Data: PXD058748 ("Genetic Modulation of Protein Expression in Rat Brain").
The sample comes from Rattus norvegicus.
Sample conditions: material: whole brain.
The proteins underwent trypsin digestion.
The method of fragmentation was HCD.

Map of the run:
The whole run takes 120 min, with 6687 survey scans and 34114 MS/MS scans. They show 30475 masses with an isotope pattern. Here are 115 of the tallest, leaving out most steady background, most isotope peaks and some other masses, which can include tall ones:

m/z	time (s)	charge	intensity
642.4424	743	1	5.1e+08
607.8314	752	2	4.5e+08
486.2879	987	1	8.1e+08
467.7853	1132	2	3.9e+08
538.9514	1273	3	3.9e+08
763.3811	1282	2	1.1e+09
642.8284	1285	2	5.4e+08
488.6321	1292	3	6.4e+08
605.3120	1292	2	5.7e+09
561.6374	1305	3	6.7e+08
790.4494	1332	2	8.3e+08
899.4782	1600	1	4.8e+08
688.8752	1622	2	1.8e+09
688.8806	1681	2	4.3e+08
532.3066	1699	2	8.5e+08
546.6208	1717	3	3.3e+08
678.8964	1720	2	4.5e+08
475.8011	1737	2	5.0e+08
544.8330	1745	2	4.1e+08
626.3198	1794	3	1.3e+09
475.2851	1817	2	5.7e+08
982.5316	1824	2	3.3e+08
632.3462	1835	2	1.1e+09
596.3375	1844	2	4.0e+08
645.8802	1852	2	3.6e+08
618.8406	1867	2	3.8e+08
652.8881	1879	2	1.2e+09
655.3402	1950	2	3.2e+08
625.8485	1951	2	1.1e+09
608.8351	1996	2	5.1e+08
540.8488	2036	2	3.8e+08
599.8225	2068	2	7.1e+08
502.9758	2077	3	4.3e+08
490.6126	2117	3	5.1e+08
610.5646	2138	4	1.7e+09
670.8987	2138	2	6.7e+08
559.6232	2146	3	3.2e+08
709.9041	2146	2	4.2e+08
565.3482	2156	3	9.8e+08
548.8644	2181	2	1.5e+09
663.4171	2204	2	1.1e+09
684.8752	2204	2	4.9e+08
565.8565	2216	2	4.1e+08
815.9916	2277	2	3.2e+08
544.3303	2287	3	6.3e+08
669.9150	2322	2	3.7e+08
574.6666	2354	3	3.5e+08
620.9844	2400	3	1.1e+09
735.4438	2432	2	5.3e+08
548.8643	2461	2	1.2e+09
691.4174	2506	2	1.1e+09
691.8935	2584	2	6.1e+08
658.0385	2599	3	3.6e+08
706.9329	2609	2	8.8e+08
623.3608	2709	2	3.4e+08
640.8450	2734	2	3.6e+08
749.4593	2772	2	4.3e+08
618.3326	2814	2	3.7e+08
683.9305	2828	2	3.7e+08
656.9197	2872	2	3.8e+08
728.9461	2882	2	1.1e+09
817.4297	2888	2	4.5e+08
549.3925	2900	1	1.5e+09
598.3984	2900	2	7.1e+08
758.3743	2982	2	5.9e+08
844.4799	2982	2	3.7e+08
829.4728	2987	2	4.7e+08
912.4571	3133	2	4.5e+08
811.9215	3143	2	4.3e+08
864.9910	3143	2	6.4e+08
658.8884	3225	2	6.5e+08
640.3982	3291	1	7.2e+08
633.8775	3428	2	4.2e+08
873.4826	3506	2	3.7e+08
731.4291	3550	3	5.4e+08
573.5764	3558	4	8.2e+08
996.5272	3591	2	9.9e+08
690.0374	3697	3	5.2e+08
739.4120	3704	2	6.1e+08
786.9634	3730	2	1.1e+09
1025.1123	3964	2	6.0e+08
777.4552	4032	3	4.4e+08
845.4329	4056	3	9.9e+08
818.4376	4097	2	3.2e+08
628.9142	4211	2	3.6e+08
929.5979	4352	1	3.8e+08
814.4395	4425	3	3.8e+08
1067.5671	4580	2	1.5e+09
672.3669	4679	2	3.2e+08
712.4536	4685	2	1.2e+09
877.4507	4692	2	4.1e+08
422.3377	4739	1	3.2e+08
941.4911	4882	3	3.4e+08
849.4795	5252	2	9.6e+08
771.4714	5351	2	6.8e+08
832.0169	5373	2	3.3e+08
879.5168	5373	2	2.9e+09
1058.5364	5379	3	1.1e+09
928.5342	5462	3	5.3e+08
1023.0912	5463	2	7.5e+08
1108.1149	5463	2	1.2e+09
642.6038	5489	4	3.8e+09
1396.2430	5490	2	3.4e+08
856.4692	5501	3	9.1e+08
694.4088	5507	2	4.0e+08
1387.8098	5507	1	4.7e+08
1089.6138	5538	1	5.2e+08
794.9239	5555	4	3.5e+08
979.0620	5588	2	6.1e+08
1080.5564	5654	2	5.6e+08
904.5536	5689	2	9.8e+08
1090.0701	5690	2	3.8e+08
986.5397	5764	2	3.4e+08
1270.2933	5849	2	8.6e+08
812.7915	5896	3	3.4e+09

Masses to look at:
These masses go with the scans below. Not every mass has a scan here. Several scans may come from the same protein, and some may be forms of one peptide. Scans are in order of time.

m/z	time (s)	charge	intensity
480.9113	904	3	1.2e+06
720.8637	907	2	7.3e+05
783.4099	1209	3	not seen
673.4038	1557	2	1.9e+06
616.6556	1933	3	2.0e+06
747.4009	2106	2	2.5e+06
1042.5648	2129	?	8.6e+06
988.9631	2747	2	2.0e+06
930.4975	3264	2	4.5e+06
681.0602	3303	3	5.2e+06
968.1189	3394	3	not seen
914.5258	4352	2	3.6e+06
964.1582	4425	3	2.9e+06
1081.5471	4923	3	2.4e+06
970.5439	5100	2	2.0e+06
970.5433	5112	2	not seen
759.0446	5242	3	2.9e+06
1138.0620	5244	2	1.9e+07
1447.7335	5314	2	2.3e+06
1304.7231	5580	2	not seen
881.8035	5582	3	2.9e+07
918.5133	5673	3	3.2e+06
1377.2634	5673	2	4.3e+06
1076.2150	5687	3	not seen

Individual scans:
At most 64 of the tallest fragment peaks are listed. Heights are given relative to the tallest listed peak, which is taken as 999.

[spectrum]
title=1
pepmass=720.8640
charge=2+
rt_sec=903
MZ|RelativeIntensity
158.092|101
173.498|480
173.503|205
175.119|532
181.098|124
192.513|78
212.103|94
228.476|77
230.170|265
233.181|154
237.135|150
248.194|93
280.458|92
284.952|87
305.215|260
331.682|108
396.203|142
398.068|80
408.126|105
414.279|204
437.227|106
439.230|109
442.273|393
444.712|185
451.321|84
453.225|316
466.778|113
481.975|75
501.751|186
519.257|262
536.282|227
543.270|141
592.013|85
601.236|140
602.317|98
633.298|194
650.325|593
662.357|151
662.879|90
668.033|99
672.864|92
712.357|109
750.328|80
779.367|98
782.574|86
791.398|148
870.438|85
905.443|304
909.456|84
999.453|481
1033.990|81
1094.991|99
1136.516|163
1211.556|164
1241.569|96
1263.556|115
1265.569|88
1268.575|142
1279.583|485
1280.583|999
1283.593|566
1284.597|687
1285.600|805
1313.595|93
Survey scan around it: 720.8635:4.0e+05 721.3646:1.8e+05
Explained peaks: 650.325 is y5, 175.119 is y1, 999.453 is y8, 442.273 is b1, 453.225 is b5²⁺, 905.443 is b5, 519.257 is y4-NH3, 305.215 is tag ion, 536.282 is y4, 414.279 is a1, 633.298 is y5-NH3, 501.751 is b6²⁺, 444.712 is b5-NH3²⁺, 662.357 is b3, 791.398 is b4, 396.203 is b4²⁺, 543.270 is b7-H2O²⁺, 439.230 is y3, 158.092 is y1-NH3, 779.367 is y6
Peptide candidates:
  (tmtpro)-HGYENPTYR | 0.99
Source protein: Amyloid beta precursor like protein 1 (Aplp1, A6J9X4)

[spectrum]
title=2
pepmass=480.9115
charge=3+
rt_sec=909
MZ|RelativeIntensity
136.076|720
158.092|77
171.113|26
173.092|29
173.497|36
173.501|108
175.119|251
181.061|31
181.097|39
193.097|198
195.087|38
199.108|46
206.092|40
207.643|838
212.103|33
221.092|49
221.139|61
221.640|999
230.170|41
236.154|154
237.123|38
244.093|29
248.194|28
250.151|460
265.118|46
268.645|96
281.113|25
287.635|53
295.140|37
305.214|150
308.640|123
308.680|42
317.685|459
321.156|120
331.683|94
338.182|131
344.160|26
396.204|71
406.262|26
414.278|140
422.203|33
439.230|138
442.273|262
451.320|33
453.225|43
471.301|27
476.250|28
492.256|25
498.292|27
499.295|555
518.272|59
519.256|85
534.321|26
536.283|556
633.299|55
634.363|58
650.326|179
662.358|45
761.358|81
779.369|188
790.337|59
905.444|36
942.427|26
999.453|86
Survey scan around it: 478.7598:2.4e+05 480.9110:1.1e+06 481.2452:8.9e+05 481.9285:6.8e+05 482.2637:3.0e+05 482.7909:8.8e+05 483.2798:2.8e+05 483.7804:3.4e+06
The same neutral mass as scan 1, at another charge and at about the same time. The peaks in common include that scan's b5, b5²⁺, y1, y3, y4, y5, y6 and y8.
Explained peaks: 221.640 is b1²⁺, 136.076 is immonium Y, 536.283 is y4, 499.295 is b2, 250.151 is b2²⁺, 442.273 is b1, 175.119 is y1, 193.097 is internal-GY-CO, 779.369 is y6, 650.326 is y5, 305.214 is tag ion, 414.278 is a1, 439.230 is y3, 338.182 is y2, 321.156 is y2-NH3, 268.645 is y4²⁺, 331.683 is b3²⁺, 999.453 is y8, 519.256 is y4-NH3, 761.358 is y6-H2O, 158.092 is y1-NH3, 396.204 is b4²⁺, 518.272 is y4-H2O, 634.363 is a3, 633.299 is y5-NH3, 221.092 is internal-GY, 265.118 is internal-TY, 199.108 is internal-PT, 662.358 is b3, 453.225 is b5²⁺, 181.097 is internal-PT-H2O, 237.123 is internal-TY-CO, 905.444 is b5, 212.103 is internal-NP, 422.203 is y3-NH3, 244.093 is internal-EN, 471.301 is a2, 171.113 is internal-PT-CO, 942.427 is y7
Peptide candidates:
  (tmtpro)-HGYENPTYR | 0.99
Source protein: Amyloid beta precursor like protein 1 (Aplp1, A6J9X4)

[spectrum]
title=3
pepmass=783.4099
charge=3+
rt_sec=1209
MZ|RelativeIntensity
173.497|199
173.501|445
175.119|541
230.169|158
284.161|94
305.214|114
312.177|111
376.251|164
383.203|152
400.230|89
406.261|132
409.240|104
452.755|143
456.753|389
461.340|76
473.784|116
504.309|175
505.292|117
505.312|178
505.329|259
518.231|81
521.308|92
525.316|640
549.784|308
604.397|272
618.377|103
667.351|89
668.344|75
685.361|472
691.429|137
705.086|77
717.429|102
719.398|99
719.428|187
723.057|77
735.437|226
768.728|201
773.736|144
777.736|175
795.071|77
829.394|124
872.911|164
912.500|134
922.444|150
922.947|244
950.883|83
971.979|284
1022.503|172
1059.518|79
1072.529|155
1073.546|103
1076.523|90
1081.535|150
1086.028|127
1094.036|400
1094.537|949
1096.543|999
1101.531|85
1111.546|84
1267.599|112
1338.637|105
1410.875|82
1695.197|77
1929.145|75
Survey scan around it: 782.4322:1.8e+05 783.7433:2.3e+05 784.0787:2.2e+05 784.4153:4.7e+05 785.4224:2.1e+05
Explained peaks: 175.119 is y1, 685.361 is y6, 456.753 is y8²⁺, 549.784 is y10²⁺, 971.979 is y20²⁺, 604.397 is b3, 505.329 is b2, 922.947 is y19²⁺ isotope, 777.736 is prec-NH3³⁺, 872.911 is y18²⁺, 383.203 is y3-NH3, 1081.535 is y10-NH3, 922.444 is y19²⁺, 691.429 is b4, 912.500 is y8, 406.261 is b1, 829.394 is y17²⁺, 305.214 is tag ion, 1267.599 is y12-NH3, 1338.637 is y13-NH3, 667.351 is y6-H2O, 400.230 is y3
Peptide candidates:
  (tmtpro)-TVVSSGSAAGEGEARPSTPQR | 0.90
Source protein: XK-related protein 4 (Xkr4, Q5GH59)

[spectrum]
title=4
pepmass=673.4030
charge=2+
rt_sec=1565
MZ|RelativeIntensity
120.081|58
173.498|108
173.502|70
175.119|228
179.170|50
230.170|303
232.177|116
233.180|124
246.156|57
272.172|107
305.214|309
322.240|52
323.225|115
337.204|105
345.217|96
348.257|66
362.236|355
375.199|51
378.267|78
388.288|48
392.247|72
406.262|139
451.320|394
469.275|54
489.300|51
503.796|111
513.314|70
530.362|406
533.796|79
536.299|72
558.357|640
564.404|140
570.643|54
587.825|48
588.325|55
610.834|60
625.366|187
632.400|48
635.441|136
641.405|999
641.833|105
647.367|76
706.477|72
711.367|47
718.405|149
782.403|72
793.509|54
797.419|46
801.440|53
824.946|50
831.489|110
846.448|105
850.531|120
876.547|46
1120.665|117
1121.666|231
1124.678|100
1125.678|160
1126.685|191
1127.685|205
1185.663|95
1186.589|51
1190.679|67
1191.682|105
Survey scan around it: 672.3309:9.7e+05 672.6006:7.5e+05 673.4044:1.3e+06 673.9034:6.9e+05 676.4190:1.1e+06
Explained peaks: 641.405 is prec-CH4SO²⁺, 451.320 is y1, 305.214 is tag ion, 718.405 is b5-CH4SO, 564.404 is y2, 406.262 is b1, 635.441 is y3, 831.489 is b6-CH4SO, 378.267 is a1, 647.367 is b4-CH4SO, 782.403 is b5, 706.477 is y4, 793.509 is y5, 489.300 is b2-CH4SO, 711.367 is b4, 876.547 is y6-CH4SO
Peptide candidates:
  (tmtpro)-TM(ox)SAALK(tmtpro) | 0.90
Source protein: Dihydrolipoamide acetyltransferase component of pyruvate dehydrogenase complex (Dbt, F7EMY8)

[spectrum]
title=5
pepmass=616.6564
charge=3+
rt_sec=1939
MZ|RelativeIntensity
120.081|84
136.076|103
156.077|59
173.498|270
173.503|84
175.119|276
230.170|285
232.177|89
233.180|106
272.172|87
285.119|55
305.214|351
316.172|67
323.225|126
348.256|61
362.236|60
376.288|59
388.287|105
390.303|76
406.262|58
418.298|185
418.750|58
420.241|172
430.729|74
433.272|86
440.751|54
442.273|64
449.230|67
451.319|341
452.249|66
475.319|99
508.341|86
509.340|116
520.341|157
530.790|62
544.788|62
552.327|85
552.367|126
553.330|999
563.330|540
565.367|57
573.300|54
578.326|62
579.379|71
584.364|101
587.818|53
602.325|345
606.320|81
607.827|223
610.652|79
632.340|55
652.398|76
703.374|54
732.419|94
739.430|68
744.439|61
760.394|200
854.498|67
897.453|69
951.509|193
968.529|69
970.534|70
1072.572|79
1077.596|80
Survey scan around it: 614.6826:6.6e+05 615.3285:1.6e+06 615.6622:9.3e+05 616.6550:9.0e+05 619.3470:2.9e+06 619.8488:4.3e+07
Explained peaks: 305.214 is tag ion, 602.325 is y6, 175.119 is y1, 760.394 is y8, 951.509 is b6, 418.298 is b1, 120.081 is immonium F, 610.652 is prec-H2O³⁺, 390.303 is a1, 652.398 is b3, 897.453 is y9, 739.430 is b4, 449.230 is y9²⁺, 544.788 is b7²⁺, 565.367 is b2, 703.374 is y7, 573.300 is b8²⁺
Peptide candidates:
  (tmtpro)-IFSSPDHGTPAATSR | 0.99
Source protein: E3 ubiquitin-protein ligase RNF123 (Rnf123, D3ZXK7)

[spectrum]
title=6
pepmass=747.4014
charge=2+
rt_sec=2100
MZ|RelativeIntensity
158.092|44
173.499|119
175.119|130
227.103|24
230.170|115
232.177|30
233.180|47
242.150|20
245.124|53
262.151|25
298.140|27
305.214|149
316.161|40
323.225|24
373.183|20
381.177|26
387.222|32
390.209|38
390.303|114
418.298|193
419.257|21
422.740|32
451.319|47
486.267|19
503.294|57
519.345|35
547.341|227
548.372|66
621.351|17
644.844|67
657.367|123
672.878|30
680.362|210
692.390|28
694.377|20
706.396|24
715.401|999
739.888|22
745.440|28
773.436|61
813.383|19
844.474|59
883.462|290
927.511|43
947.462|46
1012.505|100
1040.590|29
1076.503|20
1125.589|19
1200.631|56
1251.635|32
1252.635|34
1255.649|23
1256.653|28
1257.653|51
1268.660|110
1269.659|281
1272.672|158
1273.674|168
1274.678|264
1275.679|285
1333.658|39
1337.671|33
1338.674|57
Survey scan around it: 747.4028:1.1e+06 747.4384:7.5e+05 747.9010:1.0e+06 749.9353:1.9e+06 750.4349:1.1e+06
Explained peaks: 715.401 is prec-CH4SO²⁺, 883.462 is y8-CH4SO, 547.341 is b2, 418.298 is b1, 305.214 is tag ion, 175.119 is y1, 657.367 is y6-CH4SO, 390.303 is a1, 1012.505 is y9-CH4SO, 773.436 is b4, 844.474 is b5, 503.294 is y4, 245.124 is y2-NH3, 947.462 is y8, 158.092 is y1-NH3, 927.511 is b6-CH4SO, 390.209 is y3, 519.345 is a2, 1040.590 is b7-CH4SO, 745.440 is a4, 298.140 is internal-PEA, 262.151 is y2, 373.183 is y3-NH3, 1076.503 is y9, 486.267 is y4-NH3
Peptide candidates:
  (tmtpro)-IEPEAM(ox)LQSR | 0.99
Source protein: Band 4.1-like protein 1 (Epb41l1, Q9WTP0)

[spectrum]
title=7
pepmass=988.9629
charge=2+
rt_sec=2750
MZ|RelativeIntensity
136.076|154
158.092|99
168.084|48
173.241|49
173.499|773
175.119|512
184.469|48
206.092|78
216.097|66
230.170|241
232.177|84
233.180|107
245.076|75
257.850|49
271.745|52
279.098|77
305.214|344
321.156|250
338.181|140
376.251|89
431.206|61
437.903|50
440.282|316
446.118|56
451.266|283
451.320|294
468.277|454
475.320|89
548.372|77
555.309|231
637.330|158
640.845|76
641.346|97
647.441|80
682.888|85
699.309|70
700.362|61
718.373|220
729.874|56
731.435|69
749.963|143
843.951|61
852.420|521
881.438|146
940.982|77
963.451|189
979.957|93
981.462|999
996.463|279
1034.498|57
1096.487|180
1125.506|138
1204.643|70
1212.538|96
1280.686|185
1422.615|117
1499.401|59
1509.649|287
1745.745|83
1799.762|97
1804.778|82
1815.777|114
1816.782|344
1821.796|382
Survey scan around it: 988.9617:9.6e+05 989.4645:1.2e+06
Explained peaks: 981.462 is y8, 852.420 is y7, 175.119 is y1, 468.277 is b1, 305.214 is tag ion, 440.282 is a1, 1509.649 is y12, 451.266 is y3, 996.463 is b5, 321.156 is y2-NH3, 555.309 is b2, 718.373 is b3, 963.451 is y8-H2O, 1096.487 is y9, 637.330 is y5, 136.076 is immonium Y, 881.438 is b4, 338.181 is y2, 1125.506 is b6, 1422.615 is y11, 158.092 is y1-NH3, 1212.538 is b7, 979.957 is prec-H2O²⁺, 279.098 is internal-YD, 245.076 is internal-DE, 216.097 is internal-SQ, 700.362 is b3-H2O
Peptide candidates:
  (tmtpro)-YSYYDESQGEIYR | 0.99
Source protein: Protein MEMO1 (Memo1, Q4QQR9)

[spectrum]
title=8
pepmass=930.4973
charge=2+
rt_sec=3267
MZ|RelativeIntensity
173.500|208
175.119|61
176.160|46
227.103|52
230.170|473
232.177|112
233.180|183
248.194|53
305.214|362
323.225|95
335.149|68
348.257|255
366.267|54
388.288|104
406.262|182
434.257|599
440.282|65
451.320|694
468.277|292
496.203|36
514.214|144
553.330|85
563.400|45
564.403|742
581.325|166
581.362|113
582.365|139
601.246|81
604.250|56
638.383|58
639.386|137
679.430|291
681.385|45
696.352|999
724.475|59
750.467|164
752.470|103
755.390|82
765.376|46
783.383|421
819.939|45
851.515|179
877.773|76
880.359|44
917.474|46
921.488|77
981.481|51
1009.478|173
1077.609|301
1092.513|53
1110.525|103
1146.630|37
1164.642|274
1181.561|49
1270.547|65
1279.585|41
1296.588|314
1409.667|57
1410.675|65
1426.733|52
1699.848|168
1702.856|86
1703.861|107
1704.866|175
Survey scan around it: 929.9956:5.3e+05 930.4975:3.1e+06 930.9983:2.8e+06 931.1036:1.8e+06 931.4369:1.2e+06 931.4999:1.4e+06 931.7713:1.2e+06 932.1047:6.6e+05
Explained peaks: 696.352 is b3, 564.403 is y2, 451.320 is y1, 434.257 is b1, 783.383 is b4, 305.214 is tag ion, 1296.588 is b9, 1077.609 is y7, 679.430 is y3, 1164.642 is y8, 406.262 is a1, 851.515 is y5, 1009.478 is b6, 581.325 is b2, 750.467 is y4, 514.214 is internal-PETAD, 1110.525 is b7, 553.330 is a2, 755.390 is a4, 921.488 is prec-H2O²⁺, 1410.675 is b10 isotope, 1409.667 is b10, 1092.513 is b7-H2O, 1426.733 is y10, 227.103 is internal-PE, 981.481 is a6, 1181.561 is b8, 765.376 is b4-H2O, 1146.630 is y8-H2O
Peptide candidates:
  (tmtpro)-EFDSPETADLK(tmtpro) | 0.99
Source protein: RCC1 and BTB domain-containing protein 1 (Rcbtb1, A6KHE8)

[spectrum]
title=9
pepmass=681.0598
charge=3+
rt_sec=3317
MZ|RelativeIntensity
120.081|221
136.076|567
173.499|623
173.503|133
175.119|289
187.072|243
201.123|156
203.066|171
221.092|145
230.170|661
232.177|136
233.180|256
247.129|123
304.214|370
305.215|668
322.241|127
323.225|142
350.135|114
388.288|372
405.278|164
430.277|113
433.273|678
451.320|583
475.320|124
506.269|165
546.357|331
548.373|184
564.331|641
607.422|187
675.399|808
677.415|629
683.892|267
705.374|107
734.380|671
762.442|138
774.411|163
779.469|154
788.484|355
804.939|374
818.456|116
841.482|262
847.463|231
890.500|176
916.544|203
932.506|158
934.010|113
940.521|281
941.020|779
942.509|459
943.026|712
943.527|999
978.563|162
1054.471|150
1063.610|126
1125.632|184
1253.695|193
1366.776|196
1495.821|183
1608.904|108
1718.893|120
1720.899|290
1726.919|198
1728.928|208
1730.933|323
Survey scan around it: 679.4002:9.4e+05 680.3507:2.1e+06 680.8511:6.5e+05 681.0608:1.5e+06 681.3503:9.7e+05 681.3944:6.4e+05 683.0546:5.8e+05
Explained peaks: 675.399 is b3, 433.273 is b1, 305.215 is tag ion, 451.320 is y1, 304.214 is y2²⁺, 788.484 is b4, 546.357 is b2, 683.892 is y9²⁺, 120.081 is immonium F, 916.544 is b5, 1366.776 is y9, 1253.695 is y8, 607.422 is y2, 1125.632 is y7, 1495.821 is y10, 890.500 is y5-NH3, 405.278 is a1, 978.563 is y6, 779.469 is y4, 762.442 is y4-NH3, 1063.610 is b6, 1608.904 is y11
Peptide candidates:
  (tmtpro)-QIEIQFAQGDRK(tmtpro) | 0.99
Source protein: Serine and arginine rich splicing factor 12 (Srsf12, A0A8I6A854)

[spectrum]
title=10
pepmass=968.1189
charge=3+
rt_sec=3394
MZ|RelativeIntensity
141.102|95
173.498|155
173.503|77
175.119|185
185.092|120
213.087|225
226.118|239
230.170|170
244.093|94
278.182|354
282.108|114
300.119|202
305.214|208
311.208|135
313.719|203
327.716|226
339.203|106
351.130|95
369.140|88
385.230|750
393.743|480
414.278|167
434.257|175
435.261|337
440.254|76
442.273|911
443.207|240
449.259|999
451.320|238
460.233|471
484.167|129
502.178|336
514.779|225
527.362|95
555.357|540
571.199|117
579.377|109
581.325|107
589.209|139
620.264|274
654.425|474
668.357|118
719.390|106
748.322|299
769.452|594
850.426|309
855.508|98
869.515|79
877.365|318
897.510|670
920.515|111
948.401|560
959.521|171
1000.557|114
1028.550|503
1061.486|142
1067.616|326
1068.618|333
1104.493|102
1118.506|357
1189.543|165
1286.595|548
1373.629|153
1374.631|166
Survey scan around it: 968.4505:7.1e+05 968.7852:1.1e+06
Explained peaks: 449.259 is b5²⁺, 442.273 is b1, 385.230 is b4²⁺, 897.510 is b5, 769.452 is b4, 948.401 is y8, 1286.595 is y12, 555.357 is b2, 1028.550 is b6, 654.425 is b3, 460.233 is y4, 1118.506 is y10, 278.182 is b2²⁺, 502.178 is internal-PDSSD, 877.365 is y7, 748.322 is y6, 620.264 is y5, 443.207 is y4-NH3, 226.118 is internal-PAG, 327.716 is b3²⁺, 514.779 is b6²⁺, 213.087 is internal-PD, 305.214 is tag ion, 300.119 is internal-PDS, 175.119 is y1, 414.278 is a1, 1374.631 is y13 isotope, 1189.543 is y11, 1373.629 is y13, 1061.486 is y9, 589.209 is internal-PDSSDS, 185.092 is internal-SP, 1000.557 is a6, 282.108 is internal-PDS-H2O, 339.203 is internal-PAGL, 527.362 is a2, 244.093 is internal-DQ, 869.515 is a5, 440.254 is b5-H2O²⁺
Peptide candidates:
  (tmtpro)-HLVDQMPDSSDSPAGLAEQC(cam)PGMR | 0.99
Source protein: Cyclin-dependent kinase inhibitor 1B (Cdkn1b, A0ABK0LCD0)

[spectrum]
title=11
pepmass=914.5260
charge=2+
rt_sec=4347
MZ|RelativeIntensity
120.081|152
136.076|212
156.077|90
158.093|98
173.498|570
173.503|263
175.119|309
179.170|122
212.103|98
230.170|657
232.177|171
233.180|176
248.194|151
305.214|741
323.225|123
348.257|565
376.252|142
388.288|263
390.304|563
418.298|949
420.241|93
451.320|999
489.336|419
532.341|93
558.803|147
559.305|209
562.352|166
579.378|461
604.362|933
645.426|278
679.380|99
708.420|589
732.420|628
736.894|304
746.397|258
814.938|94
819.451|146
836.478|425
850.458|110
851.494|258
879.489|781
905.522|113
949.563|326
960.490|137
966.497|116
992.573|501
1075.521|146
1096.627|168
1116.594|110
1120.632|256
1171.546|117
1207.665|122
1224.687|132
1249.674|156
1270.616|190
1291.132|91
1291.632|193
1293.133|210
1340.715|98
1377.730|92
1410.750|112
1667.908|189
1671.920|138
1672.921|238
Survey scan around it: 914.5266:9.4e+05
Explained peaks: 451.320 is y1, 418.298 is b1, 604.362 is b3, 879.489 is b5, 305.214 is tag ion, 732.420 is b4, 708.420 is y3, 390.304 is a1, 992.573 is b6, 579.378 is y2, 836.478 is y4, 489.336 is b2, 949.563 is y5, 851.494 is a5, 1120.632 is b7, 1096.627 is y6, 562.352 is y2-NH3, 1249.674 is b8, 120.081 is immonium F, 819.451 is y4-NH3, 1224.687 is y7, 1207.665 is y7-NH3, 905.522 is prec-H2O²⁺, 1410.750 is y9, 1377.730 is b9
Peptide candidates:
  (tmtpro)-LADQFLQEQK(tmtpro) | 0.99
Source protein: Protein GOLM2 (Golm2, D3ZW58)

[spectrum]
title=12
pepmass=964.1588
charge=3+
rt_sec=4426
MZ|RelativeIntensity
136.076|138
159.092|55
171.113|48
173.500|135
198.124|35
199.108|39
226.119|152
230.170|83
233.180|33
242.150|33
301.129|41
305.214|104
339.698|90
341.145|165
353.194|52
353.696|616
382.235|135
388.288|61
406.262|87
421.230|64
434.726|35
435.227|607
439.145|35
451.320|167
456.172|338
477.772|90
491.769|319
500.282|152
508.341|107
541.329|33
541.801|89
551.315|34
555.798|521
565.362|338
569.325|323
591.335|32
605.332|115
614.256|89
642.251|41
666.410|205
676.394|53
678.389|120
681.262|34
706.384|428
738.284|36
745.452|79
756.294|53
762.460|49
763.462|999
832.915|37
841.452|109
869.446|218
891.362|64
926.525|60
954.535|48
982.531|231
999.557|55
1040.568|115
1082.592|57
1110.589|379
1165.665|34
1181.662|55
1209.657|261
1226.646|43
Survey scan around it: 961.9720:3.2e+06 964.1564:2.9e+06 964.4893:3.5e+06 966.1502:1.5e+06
Explained peaks: 763.462 is y5, 353.696 is b3²⁺, 435.227 is b4²⁺, 555.798 is b6²⁺, 706.384 is b3, 1110.589 is b6, 456.172 is internal-PQDD, 565.362 is y3, 569.325 is b2, 491.769 is b5²⁺, 1209.657 is b7, 982.531 is b5, 869.446 is b4, 666.410 is y4, 451.320 is y1, 341.145 is internal-PQD, 226.119 is internal-PQ, 136.076 is immonium Y, 382.235 is y5²⁺, 678.389 is a3, 1040.568 is y8, 605.332 is b7²⁺, 841.452 is a4, 508.341 is y2, 305.214 is tag ion, 406.262 is b1, 745.452 is y5-H2O, 926.525 is y6, 1082.592 is a6, 159.092 is immonium W, 1181.662 is a7, 954.535 is a5, 171.113 is internal-PT-CO, 1226.646 is y9, 642.251 is internal-PQDDW, 301.129 is internal-YH, 199.108 is internal-PT, 832.915 is b11²⁺, 198.124 is internal-PQ-CO, 551.315 is b2-H2O, 242.150 is internal-LQ, 541.329 is a2
Peptide candidates:
  (tmtpro)-TYHYLQVPQDDWGGYPTGGK(tmtpro) | 0.99
Source protein: Disks large-associated protein 3 (Dlgap3, P97838)

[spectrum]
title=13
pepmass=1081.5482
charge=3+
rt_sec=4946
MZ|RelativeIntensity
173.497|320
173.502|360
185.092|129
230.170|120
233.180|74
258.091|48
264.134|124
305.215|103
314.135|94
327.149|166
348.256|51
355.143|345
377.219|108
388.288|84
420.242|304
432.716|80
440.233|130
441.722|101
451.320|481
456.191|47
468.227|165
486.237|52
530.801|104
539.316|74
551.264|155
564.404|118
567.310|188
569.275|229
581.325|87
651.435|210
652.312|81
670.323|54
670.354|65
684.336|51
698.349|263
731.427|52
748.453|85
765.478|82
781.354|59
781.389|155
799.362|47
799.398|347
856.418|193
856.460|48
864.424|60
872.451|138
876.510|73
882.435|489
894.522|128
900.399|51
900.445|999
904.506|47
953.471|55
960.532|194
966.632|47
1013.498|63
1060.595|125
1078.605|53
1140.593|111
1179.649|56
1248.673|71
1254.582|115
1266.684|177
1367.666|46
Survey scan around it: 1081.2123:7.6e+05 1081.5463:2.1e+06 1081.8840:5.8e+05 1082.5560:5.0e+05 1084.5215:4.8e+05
Explained peaks: 900.445 is b5, 882.435 is b5-H2O, 451.320 is y1, 799.398 is b4, 355.143 is internal-PPC(cam), 420.242 is b1, 698.349 is b3, 569.275 is internal-PPC(cam)IT, 651.435 is y3, 567.310 is b2, 1266.684 is y9-CH4SO, 468.227 is internal-PPC(cam)I, 781.389 is b4-H2O, 872.451 is a5, 894.522 is y5, 564.404 is y2, 1254.582 is b8, 305.215 is tag ion, 748.453 is y4-NH3, 765.478 is y4, 539.316 is a2, 876.510 is y5-H2O, 670.354 is a3, 1179.649 is y8-CH4SO, 670.323 is internal-PPC(cam)ITT, 1078.605 is y7-CH4SO, 258.091 is internal-PC(cam), 456.191 is internal-TPPC(cam), 1367.666 is b9
Peptide candidates:
  (tmtpro)-DFMTTPPC(cam)ITTETISTTM(ox)ENSLK(tmtpro) | 0.90
Source protein: Band 4.1-like protein 1 (Epb41l1, Q9WTP0)

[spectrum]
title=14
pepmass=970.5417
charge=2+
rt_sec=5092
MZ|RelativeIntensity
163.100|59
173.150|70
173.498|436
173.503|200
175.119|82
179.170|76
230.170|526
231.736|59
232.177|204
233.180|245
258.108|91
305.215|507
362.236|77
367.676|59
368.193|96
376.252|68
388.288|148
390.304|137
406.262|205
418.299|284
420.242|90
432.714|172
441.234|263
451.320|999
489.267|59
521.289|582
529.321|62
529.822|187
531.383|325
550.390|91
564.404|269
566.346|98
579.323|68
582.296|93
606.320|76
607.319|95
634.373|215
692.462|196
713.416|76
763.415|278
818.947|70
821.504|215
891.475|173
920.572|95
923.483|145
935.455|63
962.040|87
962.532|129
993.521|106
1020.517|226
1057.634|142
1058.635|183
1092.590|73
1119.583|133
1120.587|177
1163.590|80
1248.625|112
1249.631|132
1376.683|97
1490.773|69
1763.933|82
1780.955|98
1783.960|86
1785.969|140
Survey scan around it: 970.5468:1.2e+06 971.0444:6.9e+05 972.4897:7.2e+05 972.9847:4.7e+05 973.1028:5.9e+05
Explained peaks: 451.320 is y1, 521.289 is b2, 305.215 is tag ion, 763.415 is b4, 564.404 is y2, 1020.517 is b6, 821.504 is y4, 634.373 is b3, 406.262 is b1, 692.462 is y3, 1120.587 is b7 isotope, 891.475 is b5, 1119.583 is b7, 1249.631 is b8 isotope, 1248.625 is b8, 1376.683 is b9, 920.572 is y5, 962.040 is prec-NH3²⁺
Peptide candidates:
  (tmtpro)-TDLEQEVEQLK(tmtpro) | 0.99
Source protein: Optineurin (Optn, Q8R5M4)

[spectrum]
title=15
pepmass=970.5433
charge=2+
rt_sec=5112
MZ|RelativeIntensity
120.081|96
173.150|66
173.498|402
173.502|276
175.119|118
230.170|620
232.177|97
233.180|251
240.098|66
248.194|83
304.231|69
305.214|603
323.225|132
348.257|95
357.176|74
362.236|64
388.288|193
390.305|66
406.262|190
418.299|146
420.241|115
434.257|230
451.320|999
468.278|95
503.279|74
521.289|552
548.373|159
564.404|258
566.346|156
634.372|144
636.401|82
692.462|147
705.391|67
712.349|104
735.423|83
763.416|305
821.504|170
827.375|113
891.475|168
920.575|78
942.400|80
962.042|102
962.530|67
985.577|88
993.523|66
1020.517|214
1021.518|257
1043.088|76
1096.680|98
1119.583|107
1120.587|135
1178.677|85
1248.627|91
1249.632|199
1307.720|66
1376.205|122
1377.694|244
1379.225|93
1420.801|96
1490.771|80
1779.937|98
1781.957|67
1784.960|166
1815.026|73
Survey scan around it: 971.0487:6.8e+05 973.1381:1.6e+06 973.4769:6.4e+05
Same precursor as scan 14 and at about the same time. Shared peaks include scan 14's b6, b7, b8, y1, y2, y3, y4 and y5.
Explained peaks: 451.320 is y1, 305.214 is tag ion, 521.289 is b2, 763.416 is b4, 564.404 is y2, 1021.518 is b6 isotope, 1020.517 is b6, 406.262 is b1, 821.504 is y4, 891.475 is b5, 692.462 is y3, 634.372 is b3, 1120.587 is b7 isotope, 1119.583 is b7, 1248.627 is b8, 735.423 is a4, 920.575 is y5, 357.176 is internal-QEV, 503.279 is b2-H2O
Peptide candidates:
  (tmtpro)-TDLEQEVEQLK(tmtpro) | 0.99
Source protein: Optineurin (Optn, Q8R5M4)

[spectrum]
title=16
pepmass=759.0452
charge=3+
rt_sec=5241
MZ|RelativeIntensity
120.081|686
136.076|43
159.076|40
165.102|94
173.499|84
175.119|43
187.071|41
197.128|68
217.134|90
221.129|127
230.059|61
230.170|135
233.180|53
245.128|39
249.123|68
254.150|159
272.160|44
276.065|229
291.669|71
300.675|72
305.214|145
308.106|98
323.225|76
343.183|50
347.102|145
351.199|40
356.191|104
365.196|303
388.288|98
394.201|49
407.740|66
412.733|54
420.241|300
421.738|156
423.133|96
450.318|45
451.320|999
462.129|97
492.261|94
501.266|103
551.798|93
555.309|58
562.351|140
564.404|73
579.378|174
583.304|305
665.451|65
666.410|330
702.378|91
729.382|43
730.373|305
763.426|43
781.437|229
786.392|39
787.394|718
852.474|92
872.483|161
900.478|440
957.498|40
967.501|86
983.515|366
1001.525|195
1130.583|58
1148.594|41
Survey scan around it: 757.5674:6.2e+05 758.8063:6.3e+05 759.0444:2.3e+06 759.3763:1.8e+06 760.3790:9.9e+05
Explained peaks: 451.320 is y1, 787.394 is b4, 120.081 is immonium F, 900.478 is b5, 983.515 is b6-H2O, 666.410 is y3, 583.304 is b2, 730.373 is b3, 420.241 is b1, 276.065 is internal-C(cam)D, 781.437 is y4, 1001.525 is b6, 579.378 is y2, 872.483 is a5, 254.150 is internal-GLT-H2O, 347.102 is internal-C(cam)DA, 305.214 is tag ion, 562.351 is y2-NH3, 221.129 is internal-TF-CO, 308.106 is internal-FC(cam), 462.129 is internal-C(cam)DAD, 423.133 is internal-FC(cam)D, 852.474 is y5, 702.378 is a3, 967.501 is y6, 249.123 is internal-TF, 1130.583 is b7-H2O, 555.309 is a2, 272.160 is internal-GLT, 136.076 is immonium Y, 763.426 is y4-H2O, 1148.594 is b7, 187.071 is internal-DA, 159.076 is internal-DA-CO
Peptide candidates:
  (tmtpro)-DYFGLTFC(cam)DADSQK(tmtpro) | 0.99
Source protein: Band 4.1-like protein 1 (Epb41l1, Q9WTP0)

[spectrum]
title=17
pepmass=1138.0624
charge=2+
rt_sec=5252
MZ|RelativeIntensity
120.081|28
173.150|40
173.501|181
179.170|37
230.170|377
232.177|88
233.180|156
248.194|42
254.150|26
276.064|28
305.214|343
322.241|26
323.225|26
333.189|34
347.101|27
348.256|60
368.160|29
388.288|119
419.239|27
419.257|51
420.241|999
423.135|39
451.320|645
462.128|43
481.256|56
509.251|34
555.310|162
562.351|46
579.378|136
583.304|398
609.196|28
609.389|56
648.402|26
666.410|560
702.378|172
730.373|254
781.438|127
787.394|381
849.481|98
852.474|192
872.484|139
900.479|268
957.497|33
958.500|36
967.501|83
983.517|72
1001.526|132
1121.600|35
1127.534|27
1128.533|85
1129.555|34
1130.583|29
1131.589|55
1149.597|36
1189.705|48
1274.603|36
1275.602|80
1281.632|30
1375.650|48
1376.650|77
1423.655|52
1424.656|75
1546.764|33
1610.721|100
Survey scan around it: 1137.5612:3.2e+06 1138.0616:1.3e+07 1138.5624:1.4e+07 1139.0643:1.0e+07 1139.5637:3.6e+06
Same neutral mass as scan 16, at another charge and at about the same time. Recurring here: that scan's b5, b6, y1, y2, y3, y4, y5 and y6.
Explained peaks: 420.241 is b1, 451.320 is y1, 666.410 is y3, 583.304 is b2, 787.394 is b4, 305.214 is tag ion, 900.479 is b5, 730.373 is b3, 852.474 is y5, 702.378 is a3, 555.310 is a2, 872.484 is a5, 579.378 is y2, 1001.526 is b6, 781.438 is y4, 967.501 is y6, 1376.650 is y9 isotope, 1424.656 is b9 isotope, 983.517 is b6-H2O, 1423.655 is b9, 1375.650 is y9, 562.351 is y2-NH3, 462.128 is internal-C(cam)DAD, 423.135 is internal-FC(cam)D, 1274.603 is y8, 1129.555 is prec-NH3²⁺, 368.160 is internal-YFG, 1130.583 is b7-H2O, 276.064 is internal-C(cam)D, 120.081 is immonium F, 347.101 is internal-C(cam)DA, 1127.534 is y7, 648.402 is y3-H2O
Peptide candidates:
  (tmtpro)-DYFGLTFC(cam)DADSQK(tmtpro) | 0.99
Source protein: Band 4.1-like protein 1 (Epb41l1, Q9WTP0)

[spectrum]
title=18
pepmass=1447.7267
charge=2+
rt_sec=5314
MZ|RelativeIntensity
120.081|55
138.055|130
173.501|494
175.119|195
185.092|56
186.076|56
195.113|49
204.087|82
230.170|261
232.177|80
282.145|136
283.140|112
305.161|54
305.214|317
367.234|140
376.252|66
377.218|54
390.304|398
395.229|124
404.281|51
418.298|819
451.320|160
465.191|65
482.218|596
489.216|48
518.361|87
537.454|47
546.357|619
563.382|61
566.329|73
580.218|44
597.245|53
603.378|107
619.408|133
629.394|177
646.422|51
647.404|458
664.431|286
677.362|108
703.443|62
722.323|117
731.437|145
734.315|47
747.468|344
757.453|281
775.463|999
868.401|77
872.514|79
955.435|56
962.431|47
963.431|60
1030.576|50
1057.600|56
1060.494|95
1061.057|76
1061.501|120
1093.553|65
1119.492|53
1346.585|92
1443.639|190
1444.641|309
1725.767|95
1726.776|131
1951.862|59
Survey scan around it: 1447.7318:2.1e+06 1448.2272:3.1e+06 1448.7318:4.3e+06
Explained peaks: 775.463 is b4, 418.298 is b1, 546.357 is b2, 482.218 is y3, 647.404 is b3, 390.304 is a1, 747.468 is a4, 305.214 is tag ion, 1444.641 is y12 isotope, 757.453 is b4-H2O, 175.119 is y1, 1443.639 is y12, 629.394 is b3-H2O, 282.145 is internal-PPS, 619.408 is a3, 1726.776 is y15 isotope, 395.229 is internal-PPSL, 722.323 is y12²⁺, 283.140 is internal-PGQ, 1725.767 is y15, 1060.494 is y19²⁺, 1346.585 is y11, 518.361 is a2, 872.514 is b5, 868.401 is y7, 465.191 is y3-NH3, 185.092 is internal-PS, 955.435 is y8, 120.081 is immonium F, 305.161 is y2-NH3, 597.245 is y4, 195.113 is internal-PP, 489.216 is internal-PPMY, 580.218 is y4-NH3
Peptide candidates:
  (tmtpro)-LQTQPPSLPGQPPMYSGTIDC(cam)FR | 0.99
Source protein: Mitochondrial carnitine/acylcarnitine carrier protein (Slc25a20, P97521)

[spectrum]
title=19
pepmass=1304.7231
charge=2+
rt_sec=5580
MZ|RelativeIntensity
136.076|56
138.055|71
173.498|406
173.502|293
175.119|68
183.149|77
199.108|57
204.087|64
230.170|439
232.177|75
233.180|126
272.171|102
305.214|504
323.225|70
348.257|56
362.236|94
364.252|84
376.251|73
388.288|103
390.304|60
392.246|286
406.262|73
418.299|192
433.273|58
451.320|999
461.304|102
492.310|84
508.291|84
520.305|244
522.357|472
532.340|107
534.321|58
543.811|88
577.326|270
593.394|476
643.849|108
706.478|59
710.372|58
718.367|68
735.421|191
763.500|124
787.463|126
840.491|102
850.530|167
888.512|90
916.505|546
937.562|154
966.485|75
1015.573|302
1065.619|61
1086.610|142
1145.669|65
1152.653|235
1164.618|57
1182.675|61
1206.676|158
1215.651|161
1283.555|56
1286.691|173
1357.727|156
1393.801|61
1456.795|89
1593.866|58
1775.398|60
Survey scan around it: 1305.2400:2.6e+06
Explained peaks: 451.320 is y1, 916.505 is b6, 305.214 is tag ion, 593.394 is y3, 522.357 is y2, 1015.573 is b7, 392.246 is b1, 577.326 is b3, 520.305 is b2, 1152.653 is y9, 1286.691 is b10, 850.530 is y6, 1215.651 is b9, 1357.727 is b11, 937.562 is y7, 1086.610 is b8, 787.463 is b5, 763.500 is y5, 888.512 is a6, 1456.795 is b12, 492.310 is a2, 364.252 is a1, 1065.619 is y8, 1393.801 is y12, 706.478 is y4, 1593.866 is y14
Peptide candidates:
  (tmtpro)-SQGPLEVAEAAVSQSSGLAAK(tmtpro) | 0.99
Source protein: Core histone macro-H2A (Macroh2a2, B1WC28)

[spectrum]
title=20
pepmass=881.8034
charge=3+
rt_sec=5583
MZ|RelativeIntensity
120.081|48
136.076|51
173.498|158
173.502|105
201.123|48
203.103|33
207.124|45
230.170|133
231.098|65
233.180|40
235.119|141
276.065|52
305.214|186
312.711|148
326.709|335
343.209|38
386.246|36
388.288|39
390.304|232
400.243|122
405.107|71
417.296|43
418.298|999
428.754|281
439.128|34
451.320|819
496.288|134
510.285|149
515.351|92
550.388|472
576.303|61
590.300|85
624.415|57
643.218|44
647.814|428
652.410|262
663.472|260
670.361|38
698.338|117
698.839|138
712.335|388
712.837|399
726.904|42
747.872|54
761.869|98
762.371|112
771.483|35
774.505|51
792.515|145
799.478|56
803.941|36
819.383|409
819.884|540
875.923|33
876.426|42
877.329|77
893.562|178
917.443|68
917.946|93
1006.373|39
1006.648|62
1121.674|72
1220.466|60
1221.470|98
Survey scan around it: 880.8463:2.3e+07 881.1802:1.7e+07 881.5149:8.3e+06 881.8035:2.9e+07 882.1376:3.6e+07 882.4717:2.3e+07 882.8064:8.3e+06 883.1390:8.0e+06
Explained peaks: 418.298 is b1, 451.320 is y1, 819.884 is b11²⁺ isotope, 550.388 is y2, 647.814 is b8²⁺, 819.383 is b11²⁺, 712.837 is b9²⁺ isotope, 712.335 is b9²⁺, 326.709 is b3²⁺, 428.754 is b5²⁺, 652.410 is b3, 663.472 is y3, 390.304 is a1, 305.214 is tag ion, 893.562 is y5, 510.285 is b6²⁺, 792.515 is y4, 235.119 is internal-PH, 400.243 is b4²⁺, 762.371 is b10²⁺ isotope, 761.869 is b10²⁺, 917.946 is b13-H2O²⁺ isotope, 515.351 is b2, 590.300 is b7²⁺, 1121.674 is y7, 405.107 is internal-C(cam)DE, 917.443 is b13-H2O²⁺, 231.098 is internal-TE, 1006.648 is y6, 624.415 is a3, 799.478 is b4, 276.065 is internal-C(cam)D, 774.505 is y4-H2O, 136.076 is immonium Y, 120.081 is immonium F, 207.124 is internal-PH-CO, 876.426 is b12²⁺ isotope, 771.483 is a4, 439.128 is internal-YC(cam)D, 875.923 is b12²⁺, 203.103 is internal-TE-CO
Peptide candidates:
  (tmtpro)-IPHFGYC(cam)DEVDLTELVK(tmtpro) | 0.99
Source protein: Dihydrolipoamide acetyltransferase component of pyruvate dehydrogenase complex (Dbt, F7EMY8)

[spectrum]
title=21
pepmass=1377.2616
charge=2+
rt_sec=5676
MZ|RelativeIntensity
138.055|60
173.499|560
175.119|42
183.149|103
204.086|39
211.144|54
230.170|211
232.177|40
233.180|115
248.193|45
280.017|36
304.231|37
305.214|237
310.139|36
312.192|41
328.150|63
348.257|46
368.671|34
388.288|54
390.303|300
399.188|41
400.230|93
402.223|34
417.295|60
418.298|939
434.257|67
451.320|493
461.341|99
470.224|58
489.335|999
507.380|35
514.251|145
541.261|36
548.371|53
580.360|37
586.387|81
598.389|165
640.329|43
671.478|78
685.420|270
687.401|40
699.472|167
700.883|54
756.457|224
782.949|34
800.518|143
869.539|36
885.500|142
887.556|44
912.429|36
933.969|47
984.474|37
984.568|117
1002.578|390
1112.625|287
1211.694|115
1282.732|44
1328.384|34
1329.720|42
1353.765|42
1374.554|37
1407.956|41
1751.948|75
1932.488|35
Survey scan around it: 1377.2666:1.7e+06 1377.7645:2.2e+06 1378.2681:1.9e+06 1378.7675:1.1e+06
Explained peaks: 489.335 is b2, 418.298 is b1, 451.320 is y1, 1002.578 is b7, 390.303 is a1, 1112.625 is y8, 685.420 is y3, 305.214 is tag ion, 756.457 is y4, 699.472 is b4, 598.389 is y2, 514.251 is internal-PITSD, 800.518 is b5, 885.500 is y5, 984.568 is y6, 1211.694 is y9, 183.149 is internal-PI-CO, 461.341 is a2, 586.387 is b3, 671.478 is a4, 1751.948 is y15, 328.150 is internal-PTE, 470.224 is internal-PTEAA, 211.144 is internal-PI, 887.556 is b6, 1282.732 is y10, 1353.765 is y11, 1329.720 is b10, 312.192 is internal-PIT, 399.188 is internal-PTEA, 310.139 is internal-PTE-H2O, 541.261 is internal-PTEAAA, 869.539 is b6-H2O
Peptide candidates:
  (tmtpro)-LAPITSDPTEAAAVGAVEASFK(tmtpro) | 0.99
Source protein: Pyruvate kinase (Q6P7S0)

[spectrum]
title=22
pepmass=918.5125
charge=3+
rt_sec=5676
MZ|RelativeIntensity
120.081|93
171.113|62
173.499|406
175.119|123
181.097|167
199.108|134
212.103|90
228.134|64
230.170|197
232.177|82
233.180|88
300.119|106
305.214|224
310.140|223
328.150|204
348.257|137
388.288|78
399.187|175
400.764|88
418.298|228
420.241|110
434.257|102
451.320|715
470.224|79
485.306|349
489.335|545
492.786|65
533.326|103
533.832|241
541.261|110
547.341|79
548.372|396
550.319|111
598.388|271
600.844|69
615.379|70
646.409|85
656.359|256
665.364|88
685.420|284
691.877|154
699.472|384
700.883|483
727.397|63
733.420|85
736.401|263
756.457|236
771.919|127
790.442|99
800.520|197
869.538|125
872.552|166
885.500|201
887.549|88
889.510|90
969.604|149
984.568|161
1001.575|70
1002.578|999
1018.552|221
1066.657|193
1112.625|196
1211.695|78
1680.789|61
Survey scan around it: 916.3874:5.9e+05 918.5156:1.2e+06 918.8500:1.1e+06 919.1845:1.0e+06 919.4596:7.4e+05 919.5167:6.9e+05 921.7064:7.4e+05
Same neutral mass as scan 21, in a different charge state and at about the same time. Recurring here: scan 21's y1, y2, y3, y4, y5, y6, y8 and y9.
Explained peaks: 1002.578 is b7, 451.320 is y1, 489.335 is b2, 699.472 is b4, 685.420 is y3, 598.388 is y2, 756.457 is y4, 418.298 is b1, 305.214 is tag ion, 310.140 is internal-PTE-H2O, 328.150 is internal-PTE, 885.500 is y5, 800.520 is b5, 1112.625 is y8, 399.187 is internal-PTEA, 181.097 is internal-PT-H2O, 984.568 is y6, 199.108 is internal-PT, 869.538 is b6-H2O, 541.261 is internal-PTEAAA, 300.119 is internal-SDP, 120.081 is immonium F, 887.549 is b6, 470.224 is internal-PTEAA, 1211.695 is y9, 492.786 is y6²⁺, 228.134 is internal-AVG, 171.113 is internal-AV
Peptide candidates:
  (tmtpro)-LAPITSDPTEAAAVGAVEASFK(tmtpro) | 0.99
Source protein: Pyruvate kinase (Q6P7S0)

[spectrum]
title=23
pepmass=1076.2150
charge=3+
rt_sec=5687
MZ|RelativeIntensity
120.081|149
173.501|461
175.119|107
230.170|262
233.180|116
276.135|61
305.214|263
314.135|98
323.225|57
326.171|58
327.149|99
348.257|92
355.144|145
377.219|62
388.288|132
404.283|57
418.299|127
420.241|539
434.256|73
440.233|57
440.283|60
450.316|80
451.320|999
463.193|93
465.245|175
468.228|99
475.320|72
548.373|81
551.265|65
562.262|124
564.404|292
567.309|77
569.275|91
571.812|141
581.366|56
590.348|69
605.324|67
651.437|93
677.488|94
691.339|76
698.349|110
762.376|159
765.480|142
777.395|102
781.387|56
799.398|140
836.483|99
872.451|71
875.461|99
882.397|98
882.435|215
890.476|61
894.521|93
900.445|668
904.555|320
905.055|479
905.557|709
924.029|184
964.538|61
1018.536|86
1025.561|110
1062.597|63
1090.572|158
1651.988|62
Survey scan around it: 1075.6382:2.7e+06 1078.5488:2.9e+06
Against scan 13, the neutral mass is about 16.00 Da lighter. Recurring here: scan 13's b3, b4, b5, y1, y2, y3, y4 and y5.
Explained peaks: 451.320 is y1, 900.445 is b5, 420.241 is b1, 564.404 is y2, 305.214 is tag ion, 882.435 is b5-H2O, 120.081 is immonium F, 355.144 is internal-PPC(cam), 765.480 is y4, 799.398 is b4, 1025.561 is y6, 698.349 is b3, 468.228 is internal-PPC(cam)I, 651.437 is y3, 894.521 is y5, 569.275 is internal-PPC(cam)IT, 567.309 is b2, 872.451 is a5, 605.324 is y8-H2O²⁺, 781.387 is b4-H2O
Peptide candidates:
  (tmtpro)-DFMTTPPC(cam)ITTETISTTMENSLK(tmtpro) | 0.99
Source protein: Band 4.1-like protein 1 (Epb41l1, Q9WTP0)

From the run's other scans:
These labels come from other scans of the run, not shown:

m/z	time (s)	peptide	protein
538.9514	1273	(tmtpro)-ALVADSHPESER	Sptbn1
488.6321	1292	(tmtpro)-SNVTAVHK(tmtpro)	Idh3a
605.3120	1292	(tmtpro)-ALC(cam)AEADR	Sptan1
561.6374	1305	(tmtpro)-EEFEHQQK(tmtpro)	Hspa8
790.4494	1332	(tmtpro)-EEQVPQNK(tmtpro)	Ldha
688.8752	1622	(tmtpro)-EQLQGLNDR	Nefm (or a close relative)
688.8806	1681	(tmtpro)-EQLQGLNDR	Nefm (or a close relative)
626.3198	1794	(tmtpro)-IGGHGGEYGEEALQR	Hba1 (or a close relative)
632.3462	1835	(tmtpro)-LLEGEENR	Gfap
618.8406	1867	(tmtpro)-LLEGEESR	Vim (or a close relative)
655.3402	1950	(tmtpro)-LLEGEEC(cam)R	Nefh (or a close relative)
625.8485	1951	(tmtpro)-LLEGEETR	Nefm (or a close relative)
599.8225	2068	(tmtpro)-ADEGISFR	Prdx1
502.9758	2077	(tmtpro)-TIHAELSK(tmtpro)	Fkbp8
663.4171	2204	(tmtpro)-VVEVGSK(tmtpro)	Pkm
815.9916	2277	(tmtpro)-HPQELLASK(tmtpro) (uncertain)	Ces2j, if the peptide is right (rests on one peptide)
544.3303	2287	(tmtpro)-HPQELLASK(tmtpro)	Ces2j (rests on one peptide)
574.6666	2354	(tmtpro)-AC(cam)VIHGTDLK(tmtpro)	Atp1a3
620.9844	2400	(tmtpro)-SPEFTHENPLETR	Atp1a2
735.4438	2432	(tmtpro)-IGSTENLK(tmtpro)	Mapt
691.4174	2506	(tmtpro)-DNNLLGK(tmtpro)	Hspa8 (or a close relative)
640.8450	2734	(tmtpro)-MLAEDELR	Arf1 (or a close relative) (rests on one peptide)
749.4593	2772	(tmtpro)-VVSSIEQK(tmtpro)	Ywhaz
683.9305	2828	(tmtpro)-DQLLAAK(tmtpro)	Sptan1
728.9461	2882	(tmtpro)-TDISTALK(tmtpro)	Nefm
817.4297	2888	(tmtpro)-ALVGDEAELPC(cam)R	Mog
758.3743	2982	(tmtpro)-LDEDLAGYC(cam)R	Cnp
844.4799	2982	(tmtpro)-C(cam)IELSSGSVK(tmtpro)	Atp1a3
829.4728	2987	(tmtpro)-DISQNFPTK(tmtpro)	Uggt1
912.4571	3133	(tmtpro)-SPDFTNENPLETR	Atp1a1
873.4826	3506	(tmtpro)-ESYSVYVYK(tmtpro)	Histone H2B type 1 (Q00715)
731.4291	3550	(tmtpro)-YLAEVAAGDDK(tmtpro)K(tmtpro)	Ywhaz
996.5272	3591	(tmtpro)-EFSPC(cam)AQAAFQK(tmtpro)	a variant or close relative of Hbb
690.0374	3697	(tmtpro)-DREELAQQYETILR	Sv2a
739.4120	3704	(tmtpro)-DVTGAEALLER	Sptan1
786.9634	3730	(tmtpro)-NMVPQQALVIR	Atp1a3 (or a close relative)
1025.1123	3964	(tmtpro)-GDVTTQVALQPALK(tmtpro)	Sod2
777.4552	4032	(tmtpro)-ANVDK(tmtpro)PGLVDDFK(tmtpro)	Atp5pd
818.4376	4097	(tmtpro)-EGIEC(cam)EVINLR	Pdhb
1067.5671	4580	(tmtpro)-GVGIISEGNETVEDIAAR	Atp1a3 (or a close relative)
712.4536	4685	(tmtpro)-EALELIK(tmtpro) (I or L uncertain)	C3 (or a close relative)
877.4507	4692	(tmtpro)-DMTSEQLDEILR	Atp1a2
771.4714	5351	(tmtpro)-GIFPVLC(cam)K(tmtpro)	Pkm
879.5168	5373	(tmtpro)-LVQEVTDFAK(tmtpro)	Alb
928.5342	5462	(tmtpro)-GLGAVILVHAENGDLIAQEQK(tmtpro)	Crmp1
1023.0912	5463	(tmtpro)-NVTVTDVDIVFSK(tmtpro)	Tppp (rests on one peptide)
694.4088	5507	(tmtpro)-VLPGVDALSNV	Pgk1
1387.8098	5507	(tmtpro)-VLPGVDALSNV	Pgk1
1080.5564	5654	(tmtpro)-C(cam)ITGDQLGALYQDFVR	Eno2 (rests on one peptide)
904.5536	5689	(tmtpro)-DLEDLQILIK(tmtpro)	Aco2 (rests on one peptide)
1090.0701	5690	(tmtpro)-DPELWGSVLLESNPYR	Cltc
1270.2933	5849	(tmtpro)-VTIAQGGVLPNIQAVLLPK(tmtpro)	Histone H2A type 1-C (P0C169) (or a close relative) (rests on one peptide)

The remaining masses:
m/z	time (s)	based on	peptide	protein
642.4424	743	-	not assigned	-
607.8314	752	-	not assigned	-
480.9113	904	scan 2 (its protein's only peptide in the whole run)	(tmtpro)-HGYENPTYR	Aplp1 (rests on one peptide)
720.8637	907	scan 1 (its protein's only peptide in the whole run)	(tmtpro)-HGYENPTYR	Aplp1 (rests on one peptide)
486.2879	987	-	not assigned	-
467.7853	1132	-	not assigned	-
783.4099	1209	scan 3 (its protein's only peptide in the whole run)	(tmtpro)-TVVSSGSAAGEGEARPSTPQR	Xkr4 (rests on one peptide)
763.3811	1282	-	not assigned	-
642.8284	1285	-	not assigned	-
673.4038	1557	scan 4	(tmtpro)-TM(ox)SAALK(tmtpro)	Dbt
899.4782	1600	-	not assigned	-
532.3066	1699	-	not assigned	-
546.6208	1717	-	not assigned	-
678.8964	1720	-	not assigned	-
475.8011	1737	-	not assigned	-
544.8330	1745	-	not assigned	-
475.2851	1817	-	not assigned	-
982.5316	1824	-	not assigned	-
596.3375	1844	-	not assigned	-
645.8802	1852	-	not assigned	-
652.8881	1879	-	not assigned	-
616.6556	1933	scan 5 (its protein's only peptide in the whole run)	(tmtpro)-IFSSPDHGTPAATSR	Rnf123 (rests on one peptide)
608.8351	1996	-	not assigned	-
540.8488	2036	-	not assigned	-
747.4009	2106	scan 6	(tmtpro)-IEPEAM(ox)LQSR	Epb41l1
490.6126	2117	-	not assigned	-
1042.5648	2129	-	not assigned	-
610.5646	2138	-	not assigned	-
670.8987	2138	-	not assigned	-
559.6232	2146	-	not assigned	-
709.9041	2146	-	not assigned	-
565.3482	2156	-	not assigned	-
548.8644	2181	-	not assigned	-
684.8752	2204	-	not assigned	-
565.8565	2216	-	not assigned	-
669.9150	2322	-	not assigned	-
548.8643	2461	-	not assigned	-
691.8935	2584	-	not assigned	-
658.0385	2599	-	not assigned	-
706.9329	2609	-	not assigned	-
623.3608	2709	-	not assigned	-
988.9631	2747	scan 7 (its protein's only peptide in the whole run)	(tmtpro)-YSYYDESQGEIYR	Memo1 (rests on one peptide)
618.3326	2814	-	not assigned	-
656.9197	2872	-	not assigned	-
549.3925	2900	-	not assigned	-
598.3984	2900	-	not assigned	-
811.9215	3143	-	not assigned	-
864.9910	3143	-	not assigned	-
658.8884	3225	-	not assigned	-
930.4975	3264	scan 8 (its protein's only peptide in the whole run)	(tmtpro)-EFDSPETADLK(tmtpro)	Rcbtb1 (rests on one peptide)
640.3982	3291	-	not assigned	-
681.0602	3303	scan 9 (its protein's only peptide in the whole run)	(tmtpro)-QIEIQFAQGDRK(tmtpro)	Srsf12 (rests on one peptide)
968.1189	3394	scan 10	(tmtpro)-HLVDQMPDSSDSPAGLAEQC(cam)PGMR	Cdkn1b
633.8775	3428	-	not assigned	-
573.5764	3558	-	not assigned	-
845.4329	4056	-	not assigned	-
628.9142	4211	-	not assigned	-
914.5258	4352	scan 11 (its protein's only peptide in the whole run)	(tmtpro)-LADQFLQEQK(tmtpro)	Golm2 (rests on one peptide)
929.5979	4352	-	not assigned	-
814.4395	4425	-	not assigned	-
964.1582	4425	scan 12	(tmtpro)-TYHYLQVPQDDWGGYPTGGK(tmtpro)	Dlgap3
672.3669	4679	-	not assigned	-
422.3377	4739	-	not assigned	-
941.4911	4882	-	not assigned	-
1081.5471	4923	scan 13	(tmtpro)-DFMTTPPC(cam)ITTETISTTM(ox)ENSLK(tmtpro)	Epb41l1
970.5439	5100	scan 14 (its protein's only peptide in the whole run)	(tmtpro)-TDLEQEVEQLK(tmtpro)	Optn (rests on one peptide)
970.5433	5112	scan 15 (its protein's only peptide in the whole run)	(tmtpro)-TDLEQEVEQLK(tmtpro)	Optn (rests on one peptide)
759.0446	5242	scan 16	(tmtpro)-DYFGLTFC(cam)DADSQK(tmtpro)	Epb41l1
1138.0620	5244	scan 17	(tmtpro)-DYFGLTFC(cam)DADSQK(tmtpro)	Epb41l1
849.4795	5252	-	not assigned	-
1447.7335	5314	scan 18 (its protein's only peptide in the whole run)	(tmtpro)-LQTQPPSLPGQPPMYSGTIDC(cam)FR	Slc25a20 (rests on one peptide)
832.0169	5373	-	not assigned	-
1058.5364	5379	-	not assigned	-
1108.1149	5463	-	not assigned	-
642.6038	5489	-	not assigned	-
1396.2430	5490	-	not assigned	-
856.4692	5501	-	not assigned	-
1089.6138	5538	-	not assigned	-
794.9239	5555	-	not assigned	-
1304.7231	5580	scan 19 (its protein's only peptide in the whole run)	(tmtpro)-SQGPLEVAEAAVSQSSGLAAK(tmtpro)	Macroh2a2 (rests on one peptide)
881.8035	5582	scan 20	(tmtpro)-IPHFGYC(cam)DEVDLTELVK(tmtpro)	Dbt
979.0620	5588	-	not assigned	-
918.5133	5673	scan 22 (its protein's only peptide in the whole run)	(tmtpro)-LAPITSDPTEAAAVGAVEASFK(tmtpro)	Pyruvate kinase (Q6P7S0) (rests on one peptide)
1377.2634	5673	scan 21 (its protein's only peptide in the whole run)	(tmtpro)-LAPITSDPTEAAAVGAVEASFK(tmtpro)	Pyruvate kinase (Q6P7S0) (rests on one peptide)
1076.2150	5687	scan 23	(tmtpro)-DFMTTPPC(cam)ITTETISTTMENSLK(tmtpro)	Epb41l1
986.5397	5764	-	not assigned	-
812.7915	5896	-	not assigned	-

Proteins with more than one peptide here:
- Scans 4 and 20: 2 peptides of Dihydrolipoamide acetyltransferase component of pyruvate dehydrogenase complex (Dbt, F7EMY8). These scans cover residues 266-289 of its 482 residues.
- Scans 6, 13, 16, 17 and 23: 3 peptides of Band 4.1-like protein 1 (Epb41l1, Q9WTP0). These scans cover residues 136-149, 710-719 and 737-759 of its 879 residues.